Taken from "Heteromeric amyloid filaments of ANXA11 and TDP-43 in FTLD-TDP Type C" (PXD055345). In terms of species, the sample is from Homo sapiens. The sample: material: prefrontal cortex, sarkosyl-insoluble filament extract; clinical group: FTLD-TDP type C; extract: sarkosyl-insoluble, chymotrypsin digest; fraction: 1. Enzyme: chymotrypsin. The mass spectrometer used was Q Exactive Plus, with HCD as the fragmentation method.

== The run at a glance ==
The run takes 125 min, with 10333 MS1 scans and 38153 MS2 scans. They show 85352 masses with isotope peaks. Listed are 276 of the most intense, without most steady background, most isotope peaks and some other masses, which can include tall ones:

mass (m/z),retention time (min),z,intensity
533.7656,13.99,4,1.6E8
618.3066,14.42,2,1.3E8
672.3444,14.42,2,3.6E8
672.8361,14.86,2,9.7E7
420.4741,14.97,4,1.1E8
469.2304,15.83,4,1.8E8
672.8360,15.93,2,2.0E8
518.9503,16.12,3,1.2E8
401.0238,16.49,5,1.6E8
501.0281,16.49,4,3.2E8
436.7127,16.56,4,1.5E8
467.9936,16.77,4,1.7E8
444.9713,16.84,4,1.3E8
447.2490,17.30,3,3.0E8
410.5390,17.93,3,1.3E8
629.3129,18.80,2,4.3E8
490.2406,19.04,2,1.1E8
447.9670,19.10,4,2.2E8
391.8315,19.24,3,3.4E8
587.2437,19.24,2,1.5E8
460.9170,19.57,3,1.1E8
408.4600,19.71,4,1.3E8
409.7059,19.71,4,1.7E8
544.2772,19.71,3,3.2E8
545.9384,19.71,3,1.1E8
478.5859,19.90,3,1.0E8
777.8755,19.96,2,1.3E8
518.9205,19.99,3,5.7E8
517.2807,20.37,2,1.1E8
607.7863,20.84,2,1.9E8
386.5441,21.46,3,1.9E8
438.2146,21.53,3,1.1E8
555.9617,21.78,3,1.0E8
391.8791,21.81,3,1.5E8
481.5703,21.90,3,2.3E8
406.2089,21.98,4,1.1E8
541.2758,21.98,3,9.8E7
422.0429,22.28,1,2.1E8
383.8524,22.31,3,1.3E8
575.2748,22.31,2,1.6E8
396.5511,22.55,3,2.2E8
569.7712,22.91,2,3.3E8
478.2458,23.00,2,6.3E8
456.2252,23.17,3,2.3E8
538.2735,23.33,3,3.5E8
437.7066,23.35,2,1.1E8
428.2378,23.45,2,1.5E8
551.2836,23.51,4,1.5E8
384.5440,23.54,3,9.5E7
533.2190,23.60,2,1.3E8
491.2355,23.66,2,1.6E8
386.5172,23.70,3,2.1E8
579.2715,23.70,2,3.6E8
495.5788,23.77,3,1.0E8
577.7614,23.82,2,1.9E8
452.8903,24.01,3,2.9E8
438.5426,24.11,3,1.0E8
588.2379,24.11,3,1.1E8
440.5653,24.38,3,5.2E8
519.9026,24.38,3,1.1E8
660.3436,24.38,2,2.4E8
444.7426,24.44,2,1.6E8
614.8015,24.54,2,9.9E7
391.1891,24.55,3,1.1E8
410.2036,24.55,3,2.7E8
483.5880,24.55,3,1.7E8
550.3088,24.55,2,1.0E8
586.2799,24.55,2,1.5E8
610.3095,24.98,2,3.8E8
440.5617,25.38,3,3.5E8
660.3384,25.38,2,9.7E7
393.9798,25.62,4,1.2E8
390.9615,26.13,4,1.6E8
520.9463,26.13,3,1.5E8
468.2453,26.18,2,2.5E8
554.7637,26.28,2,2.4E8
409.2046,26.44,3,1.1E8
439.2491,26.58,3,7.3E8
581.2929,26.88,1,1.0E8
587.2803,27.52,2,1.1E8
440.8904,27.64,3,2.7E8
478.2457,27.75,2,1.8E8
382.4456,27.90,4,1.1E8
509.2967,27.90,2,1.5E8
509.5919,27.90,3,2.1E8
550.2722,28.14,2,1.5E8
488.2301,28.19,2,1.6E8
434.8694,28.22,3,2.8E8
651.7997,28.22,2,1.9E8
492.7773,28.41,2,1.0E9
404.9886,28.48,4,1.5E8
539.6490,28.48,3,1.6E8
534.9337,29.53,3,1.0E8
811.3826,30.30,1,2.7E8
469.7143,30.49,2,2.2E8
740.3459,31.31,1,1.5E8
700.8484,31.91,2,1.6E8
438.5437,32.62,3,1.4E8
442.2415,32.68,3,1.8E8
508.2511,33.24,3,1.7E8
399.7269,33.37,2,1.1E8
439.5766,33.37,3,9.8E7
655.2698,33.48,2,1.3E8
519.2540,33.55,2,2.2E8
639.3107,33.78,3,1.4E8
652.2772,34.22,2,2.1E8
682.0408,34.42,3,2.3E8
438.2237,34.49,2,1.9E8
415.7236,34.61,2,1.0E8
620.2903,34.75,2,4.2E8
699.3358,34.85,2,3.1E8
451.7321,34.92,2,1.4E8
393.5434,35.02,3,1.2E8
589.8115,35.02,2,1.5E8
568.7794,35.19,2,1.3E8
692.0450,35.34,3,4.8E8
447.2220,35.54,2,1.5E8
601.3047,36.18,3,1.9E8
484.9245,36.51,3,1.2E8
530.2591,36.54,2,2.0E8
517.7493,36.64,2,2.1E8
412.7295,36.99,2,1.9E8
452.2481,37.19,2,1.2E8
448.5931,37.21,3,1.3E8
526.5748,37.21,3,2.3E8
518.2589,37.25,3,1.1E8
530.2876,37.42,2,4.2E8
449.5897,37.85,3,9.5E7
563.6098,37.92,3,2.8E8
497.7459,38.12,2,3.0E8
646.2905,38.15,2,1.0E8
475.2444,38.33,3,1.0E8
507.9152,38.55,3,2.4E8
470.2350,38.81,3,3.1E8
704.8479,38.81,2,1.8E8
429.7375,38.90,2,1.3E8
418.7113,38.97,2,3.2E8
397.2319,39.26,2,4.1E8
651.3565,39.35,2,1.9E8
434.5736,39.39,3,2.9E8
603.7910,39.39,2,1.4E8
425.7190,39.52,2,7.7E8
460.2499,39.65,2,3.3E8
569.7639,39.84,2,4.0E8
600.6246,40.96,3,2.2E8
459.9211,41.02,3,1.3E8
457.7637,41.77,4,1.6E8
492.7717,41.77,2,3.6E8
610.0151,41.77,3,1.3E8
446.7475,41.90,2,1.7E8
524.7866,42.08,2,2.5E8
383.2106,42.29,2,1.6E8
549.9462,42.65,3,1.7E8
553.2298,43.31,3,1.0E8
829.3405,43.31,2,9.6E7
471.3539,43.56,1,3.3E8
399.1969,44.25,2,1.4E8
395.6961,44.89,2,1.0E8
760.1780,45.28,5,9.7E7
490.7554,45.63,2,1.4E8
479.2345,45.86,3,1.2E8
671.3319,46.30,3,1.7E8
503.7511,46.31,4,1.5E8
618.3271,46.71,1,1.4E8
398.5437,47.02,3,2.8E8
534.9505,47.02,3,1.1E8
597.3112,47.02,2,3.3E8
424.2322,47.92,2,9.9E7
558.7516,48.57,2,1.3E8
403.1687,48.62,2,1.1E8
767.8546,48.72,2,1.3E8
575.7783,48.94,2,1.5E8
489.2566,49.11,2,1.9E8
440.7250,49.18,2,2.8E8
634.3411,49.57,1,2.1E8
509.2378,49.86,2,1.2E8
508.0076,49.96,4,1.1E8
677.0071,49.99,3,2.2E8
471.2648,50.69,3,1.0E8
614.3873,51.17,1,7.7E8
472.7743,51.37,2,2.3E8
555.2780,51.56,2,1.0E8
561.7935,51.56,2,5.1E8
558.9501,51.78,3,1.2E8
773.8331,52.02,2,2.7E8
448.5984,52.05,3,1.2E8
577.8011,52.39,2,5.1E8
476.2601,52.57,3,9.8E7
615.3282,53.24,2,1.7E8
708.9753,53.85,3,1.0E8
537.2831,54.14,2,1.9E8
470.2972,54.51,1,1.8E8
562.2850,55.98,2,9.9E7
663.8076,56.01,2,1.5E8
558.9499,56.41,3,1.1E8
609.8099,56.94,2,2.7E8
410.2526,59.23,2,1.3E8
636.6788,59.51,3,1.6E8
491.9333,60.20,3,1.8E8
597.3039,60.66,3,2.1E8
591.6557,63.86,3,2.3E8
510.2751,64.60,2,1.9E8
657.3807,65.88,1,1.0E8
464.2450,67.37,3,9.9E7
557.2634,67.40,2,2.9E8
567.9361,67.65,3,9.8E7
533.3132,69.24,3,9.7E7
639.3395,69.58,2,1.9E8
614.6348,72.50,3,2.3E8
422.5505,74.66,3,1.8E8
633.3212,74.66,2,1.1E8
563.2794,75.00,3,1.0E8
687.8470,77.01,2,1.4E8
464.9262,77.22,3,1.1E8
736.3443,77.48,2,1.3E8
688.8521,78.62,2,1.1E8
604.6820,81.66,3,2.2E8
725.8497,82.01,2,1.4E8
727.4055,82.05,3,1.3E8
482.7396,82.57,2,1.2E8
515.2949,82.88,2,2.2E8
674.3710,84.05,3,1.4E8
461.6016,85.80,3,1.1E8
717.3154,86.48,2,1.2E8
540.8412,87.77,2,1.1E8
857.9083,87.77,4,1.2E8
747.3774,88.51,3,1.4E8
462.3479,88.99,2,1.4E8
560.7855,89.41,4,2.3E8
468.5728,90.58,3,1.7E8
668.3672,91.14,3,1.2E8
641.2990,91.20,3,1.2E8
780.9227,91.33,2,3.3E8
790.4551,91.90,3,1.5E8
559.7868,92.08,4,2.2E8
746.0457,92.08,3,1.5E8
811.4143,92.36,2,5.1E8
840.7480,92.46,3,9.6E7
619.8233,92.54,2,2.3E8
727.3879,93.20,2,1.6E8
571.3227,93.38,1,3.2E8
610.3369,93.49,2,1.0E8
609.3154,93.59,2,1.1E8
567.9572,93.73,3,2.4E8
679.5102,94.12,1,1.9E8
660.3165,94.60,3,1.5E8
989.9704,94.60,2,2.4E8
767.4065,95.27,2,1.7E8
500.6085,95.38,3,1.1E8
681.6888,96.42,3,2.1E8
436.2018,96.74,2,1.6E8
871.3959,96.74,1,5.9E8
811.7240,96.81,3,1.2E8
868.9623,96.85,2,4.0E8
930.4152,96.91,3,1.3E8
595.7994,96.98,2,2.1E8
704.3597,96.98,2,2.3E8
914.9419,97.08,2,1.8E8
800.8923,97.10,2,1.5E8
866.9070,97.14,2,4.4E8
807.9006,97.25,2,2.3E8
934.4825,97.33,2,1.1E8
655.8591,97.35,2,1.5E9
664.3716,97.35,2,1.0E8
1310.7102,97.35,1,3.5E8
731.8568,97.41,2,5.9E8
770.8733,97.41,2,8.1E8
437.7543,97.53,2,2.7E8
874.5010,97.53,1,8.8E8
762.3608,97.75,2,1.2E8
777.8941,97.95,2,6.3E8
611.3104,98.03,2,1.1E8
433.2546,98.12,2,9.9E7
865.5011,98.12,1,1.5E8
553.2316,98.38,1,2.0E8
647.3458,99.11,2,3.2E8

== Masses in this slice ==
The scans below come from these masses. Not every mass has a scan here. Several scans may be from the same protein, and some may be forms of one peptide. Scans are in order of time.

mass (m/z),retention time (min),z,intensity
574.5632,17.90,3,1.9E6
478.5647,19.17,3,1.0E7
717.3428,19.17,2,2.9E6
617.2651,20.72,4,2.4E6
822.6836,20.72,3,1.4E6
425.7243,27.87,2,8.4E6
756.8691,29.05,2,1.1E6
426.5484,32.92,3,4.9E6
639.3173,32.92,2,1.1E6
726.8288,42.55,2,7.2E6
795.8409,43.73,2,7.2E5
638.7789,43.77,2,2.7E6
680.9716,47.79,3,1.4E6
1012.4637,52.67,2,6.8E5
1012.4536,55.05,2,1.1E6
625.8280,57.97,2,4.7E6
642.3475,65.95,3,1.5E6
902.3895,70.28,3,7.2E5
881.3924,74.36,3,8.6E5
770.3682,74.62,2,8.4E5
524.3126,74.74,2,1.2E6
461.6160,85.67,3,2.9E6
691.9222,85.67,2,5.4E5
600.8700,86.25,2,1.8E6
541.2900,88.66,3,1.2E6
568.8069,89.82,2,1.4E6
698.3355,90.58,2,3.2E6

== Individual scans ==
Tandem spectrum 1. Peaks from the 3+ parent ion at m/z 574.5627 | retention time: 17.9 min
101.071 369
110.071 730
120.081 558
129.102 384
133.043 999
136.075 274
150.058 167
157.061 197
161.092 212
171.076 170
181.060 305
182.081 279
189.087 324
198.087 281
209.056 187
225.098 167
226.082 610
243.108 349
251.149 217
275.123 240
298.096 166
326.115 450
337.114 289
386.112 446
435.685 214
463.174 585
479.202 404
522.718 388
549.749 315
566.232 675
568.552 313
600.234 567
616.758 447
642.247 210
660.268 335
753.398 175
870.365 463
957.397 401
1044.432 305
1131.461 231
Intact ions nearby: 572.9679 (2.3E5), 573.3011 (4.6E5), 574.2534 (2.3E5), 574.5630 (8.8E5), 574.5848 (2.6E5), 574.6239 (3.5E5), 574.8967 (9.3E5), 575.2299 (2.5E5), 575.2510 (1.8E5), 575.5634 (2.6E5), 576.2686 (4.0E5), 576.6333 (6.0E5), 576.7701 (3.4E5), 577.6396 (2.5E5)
Assignment: QNC(+57.02)STSSSGNVHHC(+57.02)F
Reliability: 99%
Peak identities: {"101.071": "a1", "110.071": "imm(H)", "120.081": "imm(F)", "133.043": "imm(C(cam))", "161.092": "ST-CO internal", "171.076": "ST-H2O internal", "189.087": "ST internal", "225.098": "b2-H2O", "226.082": "b2-NH3", "243.108": "b2", "275.123": "HH internal", "298.096": "HC(+57.02) internal", "326.115": "y2", "386.112": "b3-NH3", "435.685": "y7++", "463.174": "y3", "479.202": "y8++", "522.718": "y9++", "566.232": "y10++", "600.234": "y4", "616.758": "y11++", "660.268": "y12++", "870.365": "y7", "957.397": "y8", "1044.432": "y9", "1131.461": "y10"}

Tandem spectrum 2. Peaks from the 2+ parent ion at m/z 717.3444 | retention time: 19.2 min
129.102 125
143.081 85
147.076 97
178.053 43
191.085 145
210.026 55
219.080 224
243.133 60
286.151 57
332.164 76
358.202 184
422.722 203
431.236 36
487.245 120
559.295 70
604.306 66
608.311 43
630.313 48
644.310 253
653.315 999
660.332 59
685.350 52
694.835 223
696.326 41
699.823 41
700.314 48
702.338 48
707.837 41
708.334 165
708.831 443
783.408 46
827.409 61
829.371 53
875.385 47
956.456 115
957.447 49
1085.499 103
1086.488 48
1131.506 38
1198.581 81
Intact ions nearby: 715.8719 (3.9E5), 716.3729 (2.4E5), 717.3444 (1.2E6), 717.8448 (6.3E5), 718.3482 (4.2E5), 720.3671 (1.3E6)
Assignment: SMLEEERQQRQ
Reliability: 99%
Peak identities: {"147.076": "y1", "191.085": "a2", "219.080": "b2", "243.133": "LE internal", "286.151": "y2-NH3", "332.164": "b3", "358.202": "y5++", "422.722": "y6++", "431.236": "y3", "487.245": "y7++", "559.295": "y4", "608.311": "y9++", "644.310": "b10++", "708.334": "parent-H2O++", "708.831": "parent-NH3++", "827.409": "y6-NH3", "875.385": "b7", "956.456": "y7-NH3", "1085.499": "y8-NH3", "1131.506": "b9", "1198.581": "y9-NH3"}

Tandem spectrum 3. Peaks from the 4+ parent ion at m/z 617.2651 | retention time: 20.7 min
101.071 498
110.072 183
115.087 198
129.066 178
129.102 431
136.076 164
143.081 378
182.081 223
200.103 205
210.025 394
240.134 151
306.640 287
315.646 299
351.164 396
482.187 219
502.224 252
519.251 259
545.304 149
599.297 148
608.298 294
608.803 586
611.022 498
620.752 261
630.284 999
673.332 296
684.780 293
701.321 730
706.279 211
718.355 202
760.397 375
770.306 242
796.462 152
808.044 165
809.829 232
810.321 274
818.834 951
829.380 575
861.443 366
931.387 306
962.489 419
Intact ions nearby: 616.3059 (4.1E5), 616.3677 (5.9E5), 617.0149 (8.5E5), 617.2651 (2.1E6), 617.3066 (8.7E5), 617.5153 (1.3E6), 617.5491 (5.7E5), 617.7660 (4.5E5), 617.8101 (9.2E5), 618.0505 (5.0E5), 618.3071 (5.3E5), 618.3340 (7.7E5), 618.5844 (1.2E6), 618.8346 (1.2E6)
Assignment: DRETQAQPPDGDHSPGNHEQSY with an M+1 precursor
Reliability: 90%
Peak identities: {"101.071": "imm(Q)", "110.072": "imm(H)", "136.076": "imm(Y)", "182.081": "y1", "200.103": "QA internal", "306.640": "b5-H2O++", "315.646": "b5++", "351.164": "b6++", "482.187": "PPDGD internal", "502.224": "b4", "630.284": "b5", "701.321": "b6", "770.306": "y14++", "809.829": "y15-H2O++", "810.321": "y15-NH3++", "818.834": "y15++", "829.380": "b7", "931.387": "y8"}

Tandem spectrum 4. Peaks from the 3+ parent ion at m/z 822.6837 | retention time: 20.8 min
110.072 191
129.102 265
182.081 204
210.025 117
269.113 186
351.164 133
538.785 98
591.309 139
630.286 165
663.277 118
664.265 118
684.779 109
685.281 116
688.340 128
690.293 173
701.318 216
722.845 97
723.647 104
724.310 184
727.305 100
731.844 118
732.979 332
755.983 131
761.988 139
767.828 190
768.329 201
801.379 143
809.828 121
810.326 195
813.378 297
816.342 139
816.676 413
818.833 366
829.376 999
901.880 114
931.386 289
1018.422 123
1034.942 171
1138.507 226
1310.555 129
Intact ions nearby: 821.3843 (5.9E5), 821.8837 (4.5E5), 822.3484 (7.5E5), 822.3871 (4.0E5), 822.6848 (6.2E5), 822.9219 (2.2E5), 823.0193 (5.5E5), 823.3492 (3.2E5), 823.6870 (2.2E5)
Assignment: DRETQAQPPDGDHSPGNHEQSY with an M+1 precursor
Reliability: 99%
Peak identities: {"110.072": "imm(H)", "182.081": "y1", "269.113": "y2", "351.164": "b6++", "630.286": "b5", "663.277": "y5", "664.265": "y12++", "701.318": "b6", "724.310": "b13++", "767.828": "b14++", "768.329": "b14++ isotope", "801.379": "a7", "809.828": "y15-H2O++", "810.326": "y15-NH3++", "816.676": "parent-NH3+++", "818.833": "y15++", "829.376": "b7", "901.880": "b17++", "931.386": "y8", "1018.422": "y9", "1034.942": "b19++", "1138.507": "b10", "1310.555": "b12"}

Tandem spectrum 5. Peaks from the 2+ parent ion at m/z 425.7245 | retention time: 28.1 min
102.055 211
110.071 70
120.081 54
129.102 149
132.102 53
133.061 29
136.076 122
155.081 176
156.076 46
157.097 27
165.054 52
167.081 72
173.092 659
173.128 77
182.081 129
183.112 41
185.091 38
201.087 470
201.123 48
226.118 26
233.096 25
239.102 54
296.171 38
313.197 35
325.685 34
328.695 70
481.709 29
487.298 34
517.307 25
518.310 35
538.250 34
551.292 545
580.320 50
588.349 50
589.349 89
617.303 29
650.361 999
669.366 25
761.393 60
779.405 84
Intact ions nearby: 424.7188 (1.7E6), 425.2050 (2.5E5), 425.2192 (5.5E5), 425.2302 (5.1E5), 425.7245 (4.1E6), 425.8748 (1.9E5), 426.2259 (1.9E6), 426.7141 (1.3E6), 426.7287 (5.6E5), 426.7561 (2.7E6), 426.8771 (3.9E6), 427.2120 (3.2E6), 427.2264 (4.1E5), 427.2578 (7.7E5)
Assignment: AEVGRVGY
Reliability: 99%
Peak identities: {"102.055": "imm(E)", "129.102": "VG-CO internal", "136.076": "imm(Y)", "157.097": "VG internal", "173.092": "a2", "182.081": "y1", "201.087": "b2", "239.102": "y2", "313.197": "VGR internal", "325.685": "y6++", "551.292": "y5", "650.361": "y6", "669.366": "b7", "761.393": "y7-H2O", "779.405": "y7"}

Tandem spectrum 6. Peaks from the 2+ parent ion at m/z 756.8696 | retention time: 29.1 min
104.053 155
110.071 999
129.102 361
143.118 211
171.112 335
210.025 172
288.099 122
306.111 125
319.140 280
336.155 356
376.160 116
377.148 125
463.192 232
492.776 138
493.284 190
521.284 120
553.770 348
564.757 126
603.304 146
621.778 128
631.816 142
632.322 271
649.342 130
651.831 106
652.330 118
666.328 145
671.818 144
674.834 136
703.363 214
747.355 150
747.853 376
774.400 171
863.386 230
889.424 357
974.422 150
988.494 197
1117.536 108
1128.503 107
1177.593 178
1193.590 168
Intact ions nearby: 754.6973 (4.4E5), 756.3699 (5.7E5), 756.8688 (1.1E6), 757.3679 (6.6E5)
Assignment: AVVNHQGTLESGHY with an M+1 precursor
Reliability: 99%
Peak identities: {"110.071": "imm(H)", "143.118": "a2", "171.112": "b2", "319.140": "y2", "376.160": "y3", "463.192": "y4", "493.284": "a5", "521.284": "b5", "564.757": "y10++", "621.778": "y11++", "632.322": "b6-NH3", "649.342": "b6", "747.355": "parent-H2O++", "747.853": "parent-NH3++", "863.386": "y8", "974.422": "y9-NH3", "1128.503": "y10", "1193.590": "b12"}

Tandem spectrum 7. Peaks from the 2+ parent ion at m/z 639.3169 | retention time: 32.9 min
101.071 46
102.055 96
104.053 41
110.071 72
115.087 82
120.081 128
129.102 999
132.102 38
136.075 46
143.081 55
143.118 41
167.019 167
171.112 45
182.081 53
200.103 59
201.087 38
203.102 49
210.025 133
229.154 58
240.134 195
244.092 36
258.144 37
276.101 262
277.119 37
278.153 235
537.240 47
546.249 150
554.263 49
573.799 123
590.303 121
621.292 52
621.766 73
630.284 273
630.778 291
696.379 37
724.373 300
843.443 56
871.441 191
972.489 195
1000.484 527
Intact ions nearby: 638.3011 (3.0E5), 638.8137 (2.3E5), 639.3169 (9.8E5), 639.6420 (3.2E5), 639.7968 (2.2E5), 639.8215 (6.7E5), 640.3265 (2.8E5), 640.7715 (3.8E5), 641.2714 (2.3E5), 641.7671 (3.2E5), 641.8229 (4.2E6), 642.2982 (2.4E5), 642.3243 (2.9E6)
Assignment: VARNGPEFEKM
Reliability: 85%
Runners-up: another sequence or form 15%
Peak identities: {"102.055": "imm(E)", "104.053": "imm(M)", "120.081": "imm(F)", "143.118": "a2", "171.112": "b2", "278.153": "y2", "537.240": "y4-NH3", "554.263": "y4", "696.379": "a7", "724.373": "b7", "843.443": "a8", "871.441": "b8", "972.489": "a9", "1000.484": "b9"}

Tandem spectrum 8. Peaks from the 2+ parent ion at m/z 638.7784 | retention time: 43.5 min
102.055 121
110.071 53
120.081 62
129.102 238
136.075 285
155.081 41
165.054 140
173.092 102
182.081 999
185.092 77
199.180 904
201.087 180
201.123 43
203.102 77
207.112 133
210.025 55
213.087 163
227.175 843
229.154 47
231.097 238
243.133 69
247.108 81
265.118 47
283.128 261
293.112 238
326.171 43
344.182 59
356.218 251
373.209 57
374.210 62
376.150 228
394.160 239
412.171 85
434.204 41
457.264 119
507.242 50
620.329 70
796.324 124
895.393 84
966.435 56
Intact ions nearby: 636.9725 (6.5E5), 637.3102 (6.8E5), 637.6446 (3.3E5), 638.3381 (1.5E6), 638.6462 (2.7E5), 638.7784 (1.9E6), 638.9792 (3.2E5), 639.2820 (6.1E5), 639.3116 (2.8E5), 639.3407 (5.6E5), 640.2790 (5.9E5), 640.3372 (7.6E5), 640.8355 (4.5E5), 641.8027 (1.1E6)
Assignment: SFDKSC(+57.02)AVAEY
Reliability: 90%
Peak identities: {"102.055": "imm(E)", "120.081": "imm(F)", "136.075": "imm(Y)", "182.081": "y1", "207.112": "a2", "293.112": "y2-H2O", "796.324": "b7", "895.393": "b8", "966.435": "b9"}

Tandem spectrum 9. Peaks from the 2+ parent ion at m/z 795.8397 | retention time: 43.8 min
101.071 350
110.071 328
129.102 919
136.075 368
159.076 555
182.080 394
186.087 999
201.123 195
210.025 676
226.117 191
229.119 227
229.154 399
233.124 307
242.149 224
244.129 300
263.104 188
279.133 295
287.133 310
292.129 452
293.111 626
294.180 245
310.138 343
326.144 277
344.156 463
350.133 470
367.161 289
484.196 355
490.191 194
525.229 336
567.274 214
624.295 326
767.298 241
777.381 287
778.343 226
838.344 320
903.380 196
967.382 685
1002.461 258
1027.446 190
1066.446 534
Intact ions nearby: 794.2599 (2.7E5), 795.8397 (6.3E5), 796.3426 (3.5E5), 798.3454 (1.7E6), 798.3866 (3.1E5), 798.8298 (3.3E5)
Assignment: M(+15.99)KDSMSAAEVGTGQY
Reliability: 55%
Runners-up: MKDSM(+15.99)SAAEVGTGQY 40%
Peak identities for the leading candidate: {"101.071": "imm(Q)", "136.075": "imm(Y)", "182.080": "y1", "287.133": "TGQ internal", "292.129": "y2-H2O", "293.111": "y2-NH3", "310.138": "y2", "344.156": "GTGQ internal", "350.133": "y3-NH3", "367.161": "y3", "484.196": "b9++", "525.229": "y5", "624.295": "y6", "767.298": "b7", "838.344": "b8", "903.380": "b9-CH4SO", "967.382": "b9", "1066.446": "b10"}

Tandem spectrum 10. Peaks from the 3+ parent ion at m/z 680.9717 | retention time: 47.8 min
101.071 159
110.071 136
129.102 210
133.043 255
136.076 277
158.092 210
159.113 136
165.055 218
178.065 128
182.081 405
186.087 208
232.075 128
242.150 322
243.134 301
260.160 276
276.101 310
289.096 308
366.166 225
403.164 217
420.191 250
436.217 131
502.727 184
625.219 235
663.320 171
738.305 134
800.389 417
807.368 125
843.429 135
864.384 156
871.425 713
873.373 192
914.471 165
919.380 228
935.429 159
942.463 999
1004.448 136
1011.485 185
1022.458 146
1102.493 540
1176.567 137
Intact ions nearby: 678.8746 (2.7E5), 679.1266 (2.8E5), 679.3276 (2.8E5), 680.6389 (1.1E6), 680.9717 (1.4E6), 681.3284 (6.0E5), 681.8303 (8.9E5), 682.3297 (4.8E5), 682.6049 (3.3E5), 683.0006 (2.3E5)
Assignment: TM(+15.99)SRSLDGASVNEN(+0.98)HEIY with an M+1 precursor
Reliability: 50%
Runners-up: TM(+15.99)SRSLDGASVN(+0.98)ENHEIY with an M+1 precursor 40%
Peak identities for the leading candidate: {"110.071": "imm(H)", "136.076": "imm(Y)", "182.081": "y1", "502.727": "b10-H2O++", "800.389": "b8-CH4SO", "807.368": "b7", "864.384": "b8", "871.425": "b9-CH4SO", "873.373": "b16++", "919.380": "y7", "935.429": "b9", "1004.448": "b10-H2O", "1022.458": "b10"}

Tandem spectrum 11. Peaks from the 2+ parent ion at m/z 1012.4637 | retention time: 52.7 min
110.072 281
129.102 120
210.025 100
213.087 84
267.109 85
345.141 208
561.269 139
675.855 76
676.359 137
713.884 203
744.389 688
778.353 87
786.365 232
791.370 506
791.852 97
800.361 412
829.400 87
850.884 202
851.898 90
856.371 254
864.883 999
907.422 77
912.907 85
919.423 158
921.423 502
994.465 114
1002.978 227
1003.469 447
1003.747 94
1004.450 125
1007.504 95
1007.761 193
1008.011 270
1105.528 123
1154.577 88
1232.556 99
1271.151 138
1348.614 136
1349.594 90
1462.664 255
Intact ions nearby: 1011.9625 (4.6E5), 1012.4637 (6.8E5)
Assignment: TMSRSLDGASVNENHEIY with an M+1 precursor
Reliability: 90%
Peak identities: {"110.072": "imm(H)", "267.109": "HE internal", "561.269": "y4", "791.370": "b7", "791.852": "b15-NH3++", "800.361": "b15++", "856.371": "b16-NH3++", "864.883": "b16++", "912.907": "b17-NH3++", "919.423": "b9", "921.423": "b17++", "1105.528": "b11", "1232.556": "y11", "1348.614": "b13", "1462.664": "b14"}

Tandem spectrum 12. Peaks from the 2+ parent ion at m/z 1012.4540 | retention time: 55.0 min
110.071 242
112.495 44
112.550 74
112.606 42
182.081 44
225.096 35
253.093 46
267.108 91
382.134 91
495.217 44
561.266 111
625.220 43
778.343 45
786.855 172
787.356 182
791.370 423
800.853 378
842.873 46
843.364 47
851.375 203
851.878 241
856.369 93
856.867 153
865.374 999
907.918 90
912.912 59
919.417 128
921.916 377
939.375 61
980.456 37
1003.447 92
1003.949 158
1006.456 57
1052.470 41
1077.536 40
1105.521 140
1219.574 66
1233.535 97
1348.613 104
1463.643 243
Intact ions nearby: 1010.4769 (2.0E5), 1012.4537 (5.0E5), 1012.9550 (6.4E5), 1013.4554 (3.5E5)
Assignment: TMSRSLDGASVNEN(+0.98)HEIY
Reliability: 99%
Peak identities: {"110.071": "imm(H)", "182.081": "y1", "225.096": "N(+0.98)H-CO internal", "253.093": "N(+0.98)H internal", "267.108": "HE internal", "382.134": "EN(+0.98)H internal", "495.217": "b10-NH3++", "561.266": "y4", "791.370": "b7", "800.853": "b15++", "856.369": "b16-H2O++", "856.867": "b16-NH3++", "865.374": "b16++", "912.912": "b17-H2O++", "921.916": "b17++", "1003.447": "parent-H2O++", "1003.949": "parent-NH3++", "1006.456": "b10", "1077.536": "a11", "1105.521": "b11", "1219.574": "b12", "1233.535": "y11", "1348.613": "b13", "1463.643": "b14"}

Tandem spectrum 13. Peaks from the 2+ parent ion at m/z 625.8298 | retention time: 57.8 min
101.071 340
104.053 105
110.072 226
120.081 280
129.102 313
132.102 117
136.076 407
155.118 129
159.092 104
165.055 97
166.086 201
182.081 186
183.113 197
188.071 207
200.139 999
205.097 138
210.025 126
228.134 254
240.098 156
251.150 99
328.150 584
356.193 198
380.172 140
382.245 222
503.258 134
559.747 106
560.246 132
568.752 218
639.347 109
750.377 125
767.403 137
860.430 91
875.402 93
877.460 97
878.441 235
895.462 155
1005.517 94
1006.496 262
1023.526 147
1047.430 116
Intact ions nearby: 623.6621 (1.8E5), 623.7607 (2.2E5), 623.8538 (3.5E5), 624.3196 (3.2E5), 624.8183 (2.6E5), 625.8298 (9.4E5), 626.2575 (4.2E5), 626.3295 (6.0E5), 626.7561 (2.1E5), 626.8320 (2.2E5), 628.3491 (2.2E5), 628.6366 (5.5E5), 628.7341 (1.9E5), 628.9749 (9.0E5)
Assignment: NLQQQEQHLL
Reliability: 99%
Peak identities: {"101.071": "imm(Q)", "110.072": "imm(H)", "132.102": "y1", "200.139": "a2", "228.134": "b2", "251.150": "HL internal", "356.193": "b3", "382.245": "y3", "503.258": "y8-H2O++", "639.347": "y5", "750.377": "y6-NH3", "767.403": "y6", "877.460": "y7-H2O", "878.441": "y7-NH3", "895.462": "y7", "1005.517": "y8-H2O", "1006.496": "y8-NH3", "1023.526": "y8"}

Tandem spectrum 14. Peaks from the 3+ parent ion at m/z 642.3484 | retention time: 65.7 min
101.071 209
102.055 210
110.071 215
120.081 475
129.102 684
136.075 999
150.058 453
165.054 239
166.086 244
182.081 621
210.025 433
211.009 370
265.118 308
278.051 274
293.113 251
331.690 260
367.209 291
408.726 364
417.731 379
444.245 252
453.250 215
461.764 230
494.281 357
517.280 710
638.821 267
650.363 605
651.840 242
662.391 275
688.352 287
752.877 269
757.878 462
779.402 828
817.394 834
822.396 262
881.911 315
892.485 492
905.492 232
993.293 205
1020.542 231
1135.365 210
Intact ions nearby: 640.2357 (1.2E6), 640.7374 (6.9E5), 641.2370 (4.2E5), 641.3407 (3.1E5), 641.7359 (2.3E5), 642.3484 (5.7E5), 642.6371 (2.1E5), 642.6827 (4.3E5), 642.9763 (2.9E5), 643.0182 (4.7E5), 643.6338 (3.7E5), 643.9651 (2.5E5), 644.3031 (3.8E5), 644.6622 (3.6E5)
Assignment: VTRHPAATAQLETAVRGF
Reliability: 99%
Peak identities: {"101.071": "imm(Q)", "102.055": "imm(E)", "110.071": "imm(H)", "120.081": "imm(F)", "166.086": "y1", "331.690": "b6++", "367.209": "b7++", "408.726": "b8-H2O++", "417.731": "b8++", "444.245": "b9-H2O++", "453.250": "b9++", "494.281": "b4", "517.280": "b10++", "650.363": "y6", "779.402": "y7", "892.485": "y8", "905.492": "b9", "1020.542": "y9"}

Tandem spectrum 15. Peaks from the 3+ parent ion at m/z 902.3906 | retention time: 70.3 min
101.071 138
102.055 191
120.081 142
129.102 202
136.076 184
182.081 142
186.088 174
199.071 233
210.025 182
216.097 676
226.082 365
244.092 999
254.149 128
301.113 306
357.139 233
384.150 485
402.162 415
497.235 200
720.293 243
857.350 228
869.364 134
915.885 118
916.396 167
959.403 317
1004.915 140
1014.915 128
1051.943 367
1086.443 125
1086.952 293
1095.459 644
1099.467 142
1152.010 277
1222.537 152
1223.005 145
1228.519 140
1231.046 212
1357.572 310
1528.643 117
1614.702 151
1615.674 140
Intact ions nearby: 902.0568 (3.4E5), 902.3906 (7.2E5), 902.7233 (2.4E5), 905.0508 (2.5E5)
Assignment: NEGTLSGQSSESGIEEELHHESGQY with an M+1 precursor
Reliability: 99%
Peak identities: {"101.071": "imm(Q)", "102.055": "imm(E)", "136.076": "imm(Y)", "182.081": "y1", "186.088": "GQ internal", "216.097": "a2", "226.082": "b2-H2O", "244.092": "b2", "301.113": "b3", "384.150": "b4-H2O", "402.162": "b4", "497.235": "b5-H2O", "720.293": "y6", "857.350": "y7", "915.885": "y16++", "959.403": "y17++", "1014.915": "y18-NH3++", "1051.943": "y19++", "1086.443": "y20-H2O++", "1086.952": "y20-NH3++", "1095.459": "y20++", "1099.467": "y9", "1152.010": "y21++", "1222.537": "y23-NH3++", "1228.519": "y10", "1231.046": "y23++", "1357.572": "y11", "1614.702": "y14"}

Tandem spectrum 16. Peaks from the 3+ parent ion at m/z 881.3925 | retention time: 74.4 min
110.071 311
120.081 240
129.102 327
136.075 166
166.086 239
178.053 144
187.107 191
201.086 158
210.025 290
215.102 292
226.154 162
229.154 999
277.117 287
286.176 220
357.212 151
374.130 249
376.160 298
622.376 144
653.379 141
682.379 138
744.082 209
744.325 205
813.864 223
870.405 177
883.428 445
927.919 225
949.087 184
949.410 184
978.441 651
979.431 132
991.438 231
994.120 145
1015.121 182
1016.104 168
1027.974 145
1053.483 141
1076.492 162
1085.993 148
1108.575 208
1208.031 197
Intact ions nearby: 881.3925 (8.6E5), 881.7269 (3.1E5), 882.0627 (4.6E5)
Assignment: VDSGNDVTDIADDGC(+57.02)PKPPEIAHGY
Reliability: 90%
Peak identities: {"110.071": "imm(H)", "136.075": "imm(Y)", "187.107": "a2", "215.102": "b2", "374.130": "DSGN internal", "376.160": "y3", "813.864": "y15++", "870.405": "y16++", "883.428": "y8", "927.919": "y17++", "978.441": "y18++", "1027.974": "y19++", "1076.492": "y20-H2O++", "1108.575": "y10"}

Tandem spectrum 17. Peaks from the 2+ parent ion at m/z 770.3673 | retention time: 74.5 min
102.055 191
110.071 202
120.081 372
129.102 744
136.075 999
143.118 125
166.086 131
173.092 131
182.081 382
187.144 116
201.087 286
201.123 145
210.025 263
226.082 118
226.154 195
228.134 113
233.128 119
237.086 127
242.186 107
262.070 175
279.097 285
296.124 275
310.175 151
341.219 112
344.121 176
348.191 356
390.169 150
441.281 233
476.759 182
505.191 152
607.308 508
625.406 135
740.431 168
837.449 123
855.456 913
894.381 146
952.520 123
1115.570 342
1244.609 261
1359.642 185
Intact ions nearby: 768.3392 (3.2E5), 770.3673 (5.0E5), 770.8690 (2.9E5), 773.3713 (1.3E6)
Assignment: KGVGVALDDPYENY
Reliability: 99%
Peak identities: {"102.055": "imm(E)", "136.075": "imm(Y)", "182.081": "y1", "228.134": "GVA internal", "279.097": "y2-NH3", "296.124": "y2", "341.219": "GVAL internal", "390.169": "PYE internal", "441.281": "b5", "476.759": "b10++", "505.191": "DPYE internal", "625.406": "b7", "740.431": "b8", "837.449": "b9-H2O", "855.456": "b9", "1115.570": "b11", "1244.609": "b12"}

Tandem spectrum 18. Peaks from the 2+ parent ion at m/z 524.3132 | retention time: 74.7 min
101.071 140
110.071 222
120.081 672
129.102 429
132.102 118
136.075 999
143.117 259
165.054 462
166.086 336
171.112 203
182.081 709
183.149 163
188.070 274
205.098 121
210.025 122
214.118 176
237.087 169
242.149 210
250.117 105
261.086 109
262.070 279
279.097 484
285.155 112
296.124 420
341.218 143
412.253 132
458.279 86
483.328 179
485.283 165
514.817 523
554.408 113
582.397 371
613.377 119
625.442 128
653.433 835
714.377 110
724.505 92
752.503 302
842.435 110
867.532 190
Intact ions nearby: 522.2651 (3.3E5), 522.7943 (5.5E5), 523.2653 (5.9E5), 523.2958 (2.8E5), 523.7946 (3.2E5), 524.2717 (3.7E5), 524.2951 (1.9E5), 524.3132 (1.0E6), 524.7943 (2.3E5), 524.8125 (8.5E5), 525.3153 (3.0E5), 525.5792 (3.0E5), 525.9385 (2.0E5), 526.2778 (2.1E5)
Assignment: KIQLVAVNY
Reliability: 99%
Peak identities: {"101.071": "imm(Q)", "136.075": "imm(Y)", "182.081": "y1", "279.097": "y2-NH3", "285.155": "AVN internal", "296.124": "y2", "341.218": "QLV internal", "412.253": "QLVA internal", "483.328": "b4", "582.397": "b5", "625.442": "a6", "653.433": "b6", "724.505": "a7", "752.503": "b7"}

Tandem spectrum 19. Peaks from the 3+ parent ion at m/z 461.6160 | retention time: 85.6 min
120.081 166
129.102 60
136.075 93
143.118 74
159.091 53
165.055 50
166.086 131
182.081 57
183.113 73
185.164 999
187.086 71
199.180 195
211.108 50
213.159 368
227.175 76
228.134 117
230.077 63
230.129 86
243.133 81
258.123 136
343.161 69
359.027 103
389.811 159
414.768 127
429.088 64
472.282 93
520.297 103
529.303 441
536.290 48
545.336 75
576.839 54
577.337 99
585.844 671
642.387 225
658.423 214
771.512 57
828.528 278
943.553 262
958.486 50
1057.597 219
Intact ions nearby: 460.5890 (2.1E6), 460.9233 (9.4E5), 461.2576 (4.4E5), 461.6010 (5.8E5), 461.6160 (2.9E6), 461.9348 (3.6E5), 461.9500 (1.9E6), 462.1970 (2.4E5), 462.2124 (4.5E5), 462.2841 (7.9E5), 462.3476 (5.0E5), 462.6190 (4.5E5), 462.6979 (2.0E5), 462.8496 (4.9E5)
Assignment: VLLNDGILRKEL
Reliability: 99%
Peak identities: {"185.164": "a2", "199.180": "LL-CO internal", "213.159": "b2", "227.175": "LL internal", "228.134": "LN internal", "230.077": "ND internal", "243.133": "y2-H2O", "343.161": "LND internal", "414.768": "y7++", "472.282": "y8++", "520.297": "y9-H2O++", "529.303": "y9++", "545.336": "y4", "576.839": "y10-H2O++", "577.337": "y10-NH3++", "585.844": "y10++", "642.387": "y11++", "658.423": "y5", "771.512": "y6", "828.528": "y7", "943.553": "y8", "1057.597": "y9"}

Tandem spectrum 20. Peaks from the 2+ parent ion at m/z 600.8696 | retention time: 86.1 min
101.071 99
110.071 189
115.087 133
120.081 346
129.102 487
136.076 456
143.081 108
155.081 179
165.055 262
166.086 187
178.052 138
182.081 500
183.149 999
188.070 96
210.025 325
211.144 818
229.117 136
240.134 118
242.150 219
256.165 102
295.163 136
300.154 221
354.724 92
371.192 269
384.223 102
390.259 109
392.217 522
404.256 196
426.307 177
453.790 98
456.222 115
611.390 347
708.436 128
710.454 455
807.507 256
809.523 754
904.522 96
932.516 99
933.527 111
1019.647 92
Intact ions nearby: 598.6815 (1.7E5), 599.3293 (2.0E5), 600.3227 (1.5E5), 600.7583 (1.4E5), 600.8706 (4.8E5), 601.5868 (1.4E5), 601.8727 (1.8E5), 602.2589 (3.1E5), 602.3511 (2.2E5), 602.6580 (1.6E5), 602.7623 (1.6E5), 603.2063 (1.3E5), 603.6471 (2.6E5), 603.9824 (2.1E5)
Assignment: AALQKVVVPIY
Reliability: 99%
Peak identities: {"101.071": "imm(Q)", "115.087": "a2", "136.076": "imm(Y)", "143.081": "b2", "182.081": "y1", "256.165": "b3", "295.163": "y2", "384.223": "b4", "392.217": "y3", "426.307": "KVVV internal", "453.790": "b9++", "611.390": "b6", "710.454": "b7", "809.523": "b8"}

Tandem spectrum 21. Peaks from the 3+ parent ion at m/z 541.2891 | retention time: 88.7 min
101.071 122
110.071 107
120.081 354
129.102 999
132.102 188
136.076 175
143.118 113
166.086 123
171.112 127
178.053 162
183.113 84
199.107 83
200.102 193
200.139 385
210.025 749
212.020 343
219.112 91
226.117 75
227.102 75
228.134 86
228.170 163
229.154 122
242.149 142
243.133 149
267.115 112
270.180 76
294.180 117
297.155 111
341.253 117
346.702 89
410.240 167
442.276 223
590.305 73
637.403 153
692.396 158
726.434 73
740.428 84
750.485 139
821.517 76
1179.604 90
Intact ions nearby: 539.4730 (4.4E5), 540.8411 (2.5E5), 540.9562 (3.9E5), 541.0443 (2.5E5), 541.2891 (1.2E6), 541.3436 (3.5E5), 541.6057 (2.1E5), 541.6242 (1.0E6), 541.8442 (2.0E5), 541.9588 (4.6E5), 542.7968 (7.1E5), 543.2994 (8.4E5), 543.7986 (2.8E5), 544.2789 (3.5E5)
Assignment: NLSKPEFNPTSIKF
Reliability: 90%
Peak identities: {"120.081": "imm(F)", "166.086": "y1", "200.139": "a2", "228.134": "b2", "294.180": "y2", "297.155": "b3-H2O", "346.702": "y6++", "590.305": "y10++", "692.396": "y6", "1179.604": "y10"}

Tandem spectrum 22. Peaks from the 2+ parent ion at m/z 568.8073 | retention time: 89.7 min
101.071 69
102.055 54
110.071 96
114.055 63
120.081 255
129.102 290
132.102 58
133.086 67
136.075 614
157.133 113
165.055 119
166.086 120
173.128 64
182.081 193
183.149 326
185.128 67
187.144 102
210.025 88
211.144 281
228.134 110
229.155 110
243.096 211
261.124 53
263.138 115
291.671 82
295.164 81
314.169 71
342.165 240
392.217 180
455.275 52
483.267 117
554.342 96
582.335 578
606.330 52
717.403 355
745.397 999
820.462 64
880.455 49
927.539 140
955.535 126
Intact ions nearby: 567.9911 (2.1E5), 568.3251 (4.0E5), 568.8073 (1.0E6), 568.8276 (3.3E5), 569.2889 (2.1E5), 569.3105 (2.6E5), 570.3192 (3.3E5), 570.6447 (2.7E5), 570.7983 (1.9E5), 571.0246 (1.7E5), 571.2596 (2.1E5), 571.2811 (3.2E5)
Assignment: (+42.01)-ARNVVYPLY
Reliability: 99%
Peak identities: {"114.055": "b1", "136.075": "imm(Y)", "182.081": "y1", "183.149": "PL-CO internal", "211.144": "PL internal", "261.124": "YP internal", "263.138": "VY internal", "291.671": "b5++", "295.164": "y2", "392.217": "y3", "455.275": "a4", "483.267": "b4", "554.342": "a5", "582.335": "b5", "717.403": "a6", "745.397": "b6", "927.539": "a8", "955.535": "b8"}

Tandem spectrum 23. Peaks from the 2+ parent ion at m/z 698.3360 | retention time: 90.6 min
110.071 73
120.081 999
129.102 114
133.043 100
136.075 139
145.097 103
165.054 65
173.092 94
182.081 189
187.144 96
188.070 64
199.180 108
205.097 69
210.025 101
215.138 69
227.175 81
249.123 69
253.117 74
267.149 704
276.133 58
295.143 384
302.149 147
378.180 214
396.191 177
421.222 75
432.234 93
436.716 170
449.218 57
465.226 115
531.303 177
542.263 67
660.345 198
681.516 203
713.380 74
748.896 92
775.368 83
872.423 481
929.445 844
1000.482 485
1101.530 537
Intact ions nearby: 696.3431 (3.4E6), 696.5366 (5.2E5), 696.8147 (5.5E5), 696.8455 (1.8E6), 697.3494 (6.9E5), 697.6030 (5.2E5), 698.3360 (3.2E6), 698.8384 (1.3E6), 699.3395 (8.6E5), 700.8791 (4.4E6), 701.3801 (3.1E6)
Assignment: FFTAGPDEVRAW
Reliability: 99%
Peak identities: {"120.081": "imm(F)", "145.097": "TA-CO internal", "173.092": "TA internal", "205.097": "y1", "249.123": "FT internal", "267.149": "a2", "276.133": "y2", "295.143": "b2", "378.180": "b3-H2O", "396.191": "b3", "432.234": "y3", "436.716": "y7++", "449.218": "b4-H2O", "465.226": "y8++", "531.303": "y4", "542.263": "y10-H2O++", "660.345": "y5", "775.368": "y6", "872.423": "y7", "929.445": "y8", "1000.482": "y9", "1101.530": "y10"}

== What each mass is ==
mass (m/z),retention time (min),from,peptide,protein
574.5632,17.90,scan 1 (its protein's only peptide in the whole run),QNC(+57.02)STSSSGNVHHC(+57.02)F,PMP22 (rests on one peptide)
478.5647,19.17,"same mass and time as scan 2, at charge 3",SMLEEERQQRQ,MRPL23
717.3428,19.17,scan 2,SMLEEERQQRQ,MRPL23
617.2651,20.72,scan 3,DRETQAQPPDGDHSPGNHEQSY with an M+1 precursor,PEX16
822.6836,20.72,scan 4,DRETQAQPPDGDHSPGNHEQSY with an M+1 precursor,PEX16
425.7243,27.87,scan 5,AEVGRVGY,HP (or a close relative)
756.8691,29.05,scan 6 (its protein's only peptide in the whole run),AVVNHQGTLESGHY with an M+1 precursor,USP27X (or a close relative) (rests on one peptide)
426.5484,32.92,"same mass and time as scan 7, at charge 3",VARNGPEFEKM,CHERP
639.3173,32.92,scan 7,VARNGPEFEKM,CHERP
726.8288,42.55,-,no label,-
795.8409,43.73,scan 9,M(+15.99)KDSMSAAEVGTGQY (site uncertain),EPB41L3 (or a close relative)
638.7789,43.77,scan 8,SFDKSC(+57.02)AVAEY,HP (or a close relative)
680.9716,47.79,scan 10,TM(+15.99)SRSLDGASVNEN(+0.98)HEIY with an M+1 precursor (uncertain),EPB41L3 (or a close relative)
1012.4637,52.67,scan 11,TMSRSLDGASVNENHEIY with an M+1 precursor,EPB41L3 (or a close relative)
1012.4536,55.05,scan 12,TMSRSLDGASVNEN(+0.98)HEIY,EPB41L3 (or a close relative)
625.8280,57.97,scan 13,NLQQQEQHLL,CHERP
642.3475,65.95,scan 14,VTRHPAATAQLETAVRGF,PEX16
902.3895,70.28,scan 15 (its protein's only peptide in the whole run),NEGTLSGQSSESGIEEELHHESGQY with an M+1 precursor,RFTN2 (rests on one peptide)
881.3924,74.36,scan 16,VDSGNDVTDIADDGC(+57.02)PKPPEIAHGY,HP
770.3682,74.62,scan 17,KGVGVALDDPYENY,CHERP
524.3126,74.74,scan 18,KIQLVAVNY,DCTN4
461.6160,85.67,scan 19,VLLNDGILRKEL,PEX16
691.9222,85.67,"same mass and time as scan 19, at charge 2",VLLNDGILRKEL,PEX16
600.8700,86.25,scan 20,AALQKVVVPIY,CHERP
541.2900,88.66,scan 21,NLSKPEFNPTSIKF,DCTN4
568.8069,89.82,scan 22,(+42.01)-ARNVVYPLY,MRPL23
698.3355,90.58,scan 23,FFTAGPDEVRAW,OLA1

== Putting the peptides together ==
- Scans 2 and 22: 2 peptides of Large ribosomal subunit protein uL23m (MRPL23, Q16540). These scans cover residues 2-10 and 128-138 of its 153 residues.
- Scans 3, 4, 14 and 19: 3 peptides of Peroxisomal membrane protein PEX16 (PEX16, Q9Y5Y5). These scans cover residues 15-32, 58-69 and 145-166 of its 336 residues.
- Scans 5, 8 and 16: 3 peptides of Haptoglobin (HP, P00738). These scans cover residues 19-43, 273-280 and 376-386 of its 406 residues. 2 of the peptides could also come from a close relative.
- Scans 7, 13, 17 and 20: 4 peptides of Calcium homeostasis endoplasmic reticulum protein (CHERP, Q8IWX8). These scans cover residues 23-33, 115-124, 235-245 and 884-897 of its 916 residues.
- Scans 9, 10, 11 and 12: 2 peptides of Isoform 2 of Band 4.1-like protein 3 (EPB41L3, Q9Y2J2-2). These scans cover residues 439-471 of its 865 residues. Each could also come from a close relative.
- Scans 18 and 21: 2 peptides of Dynactin subunit 4 (DCTN4, Q9UJW0). These scans cover residues 283-305 of its 460 residues.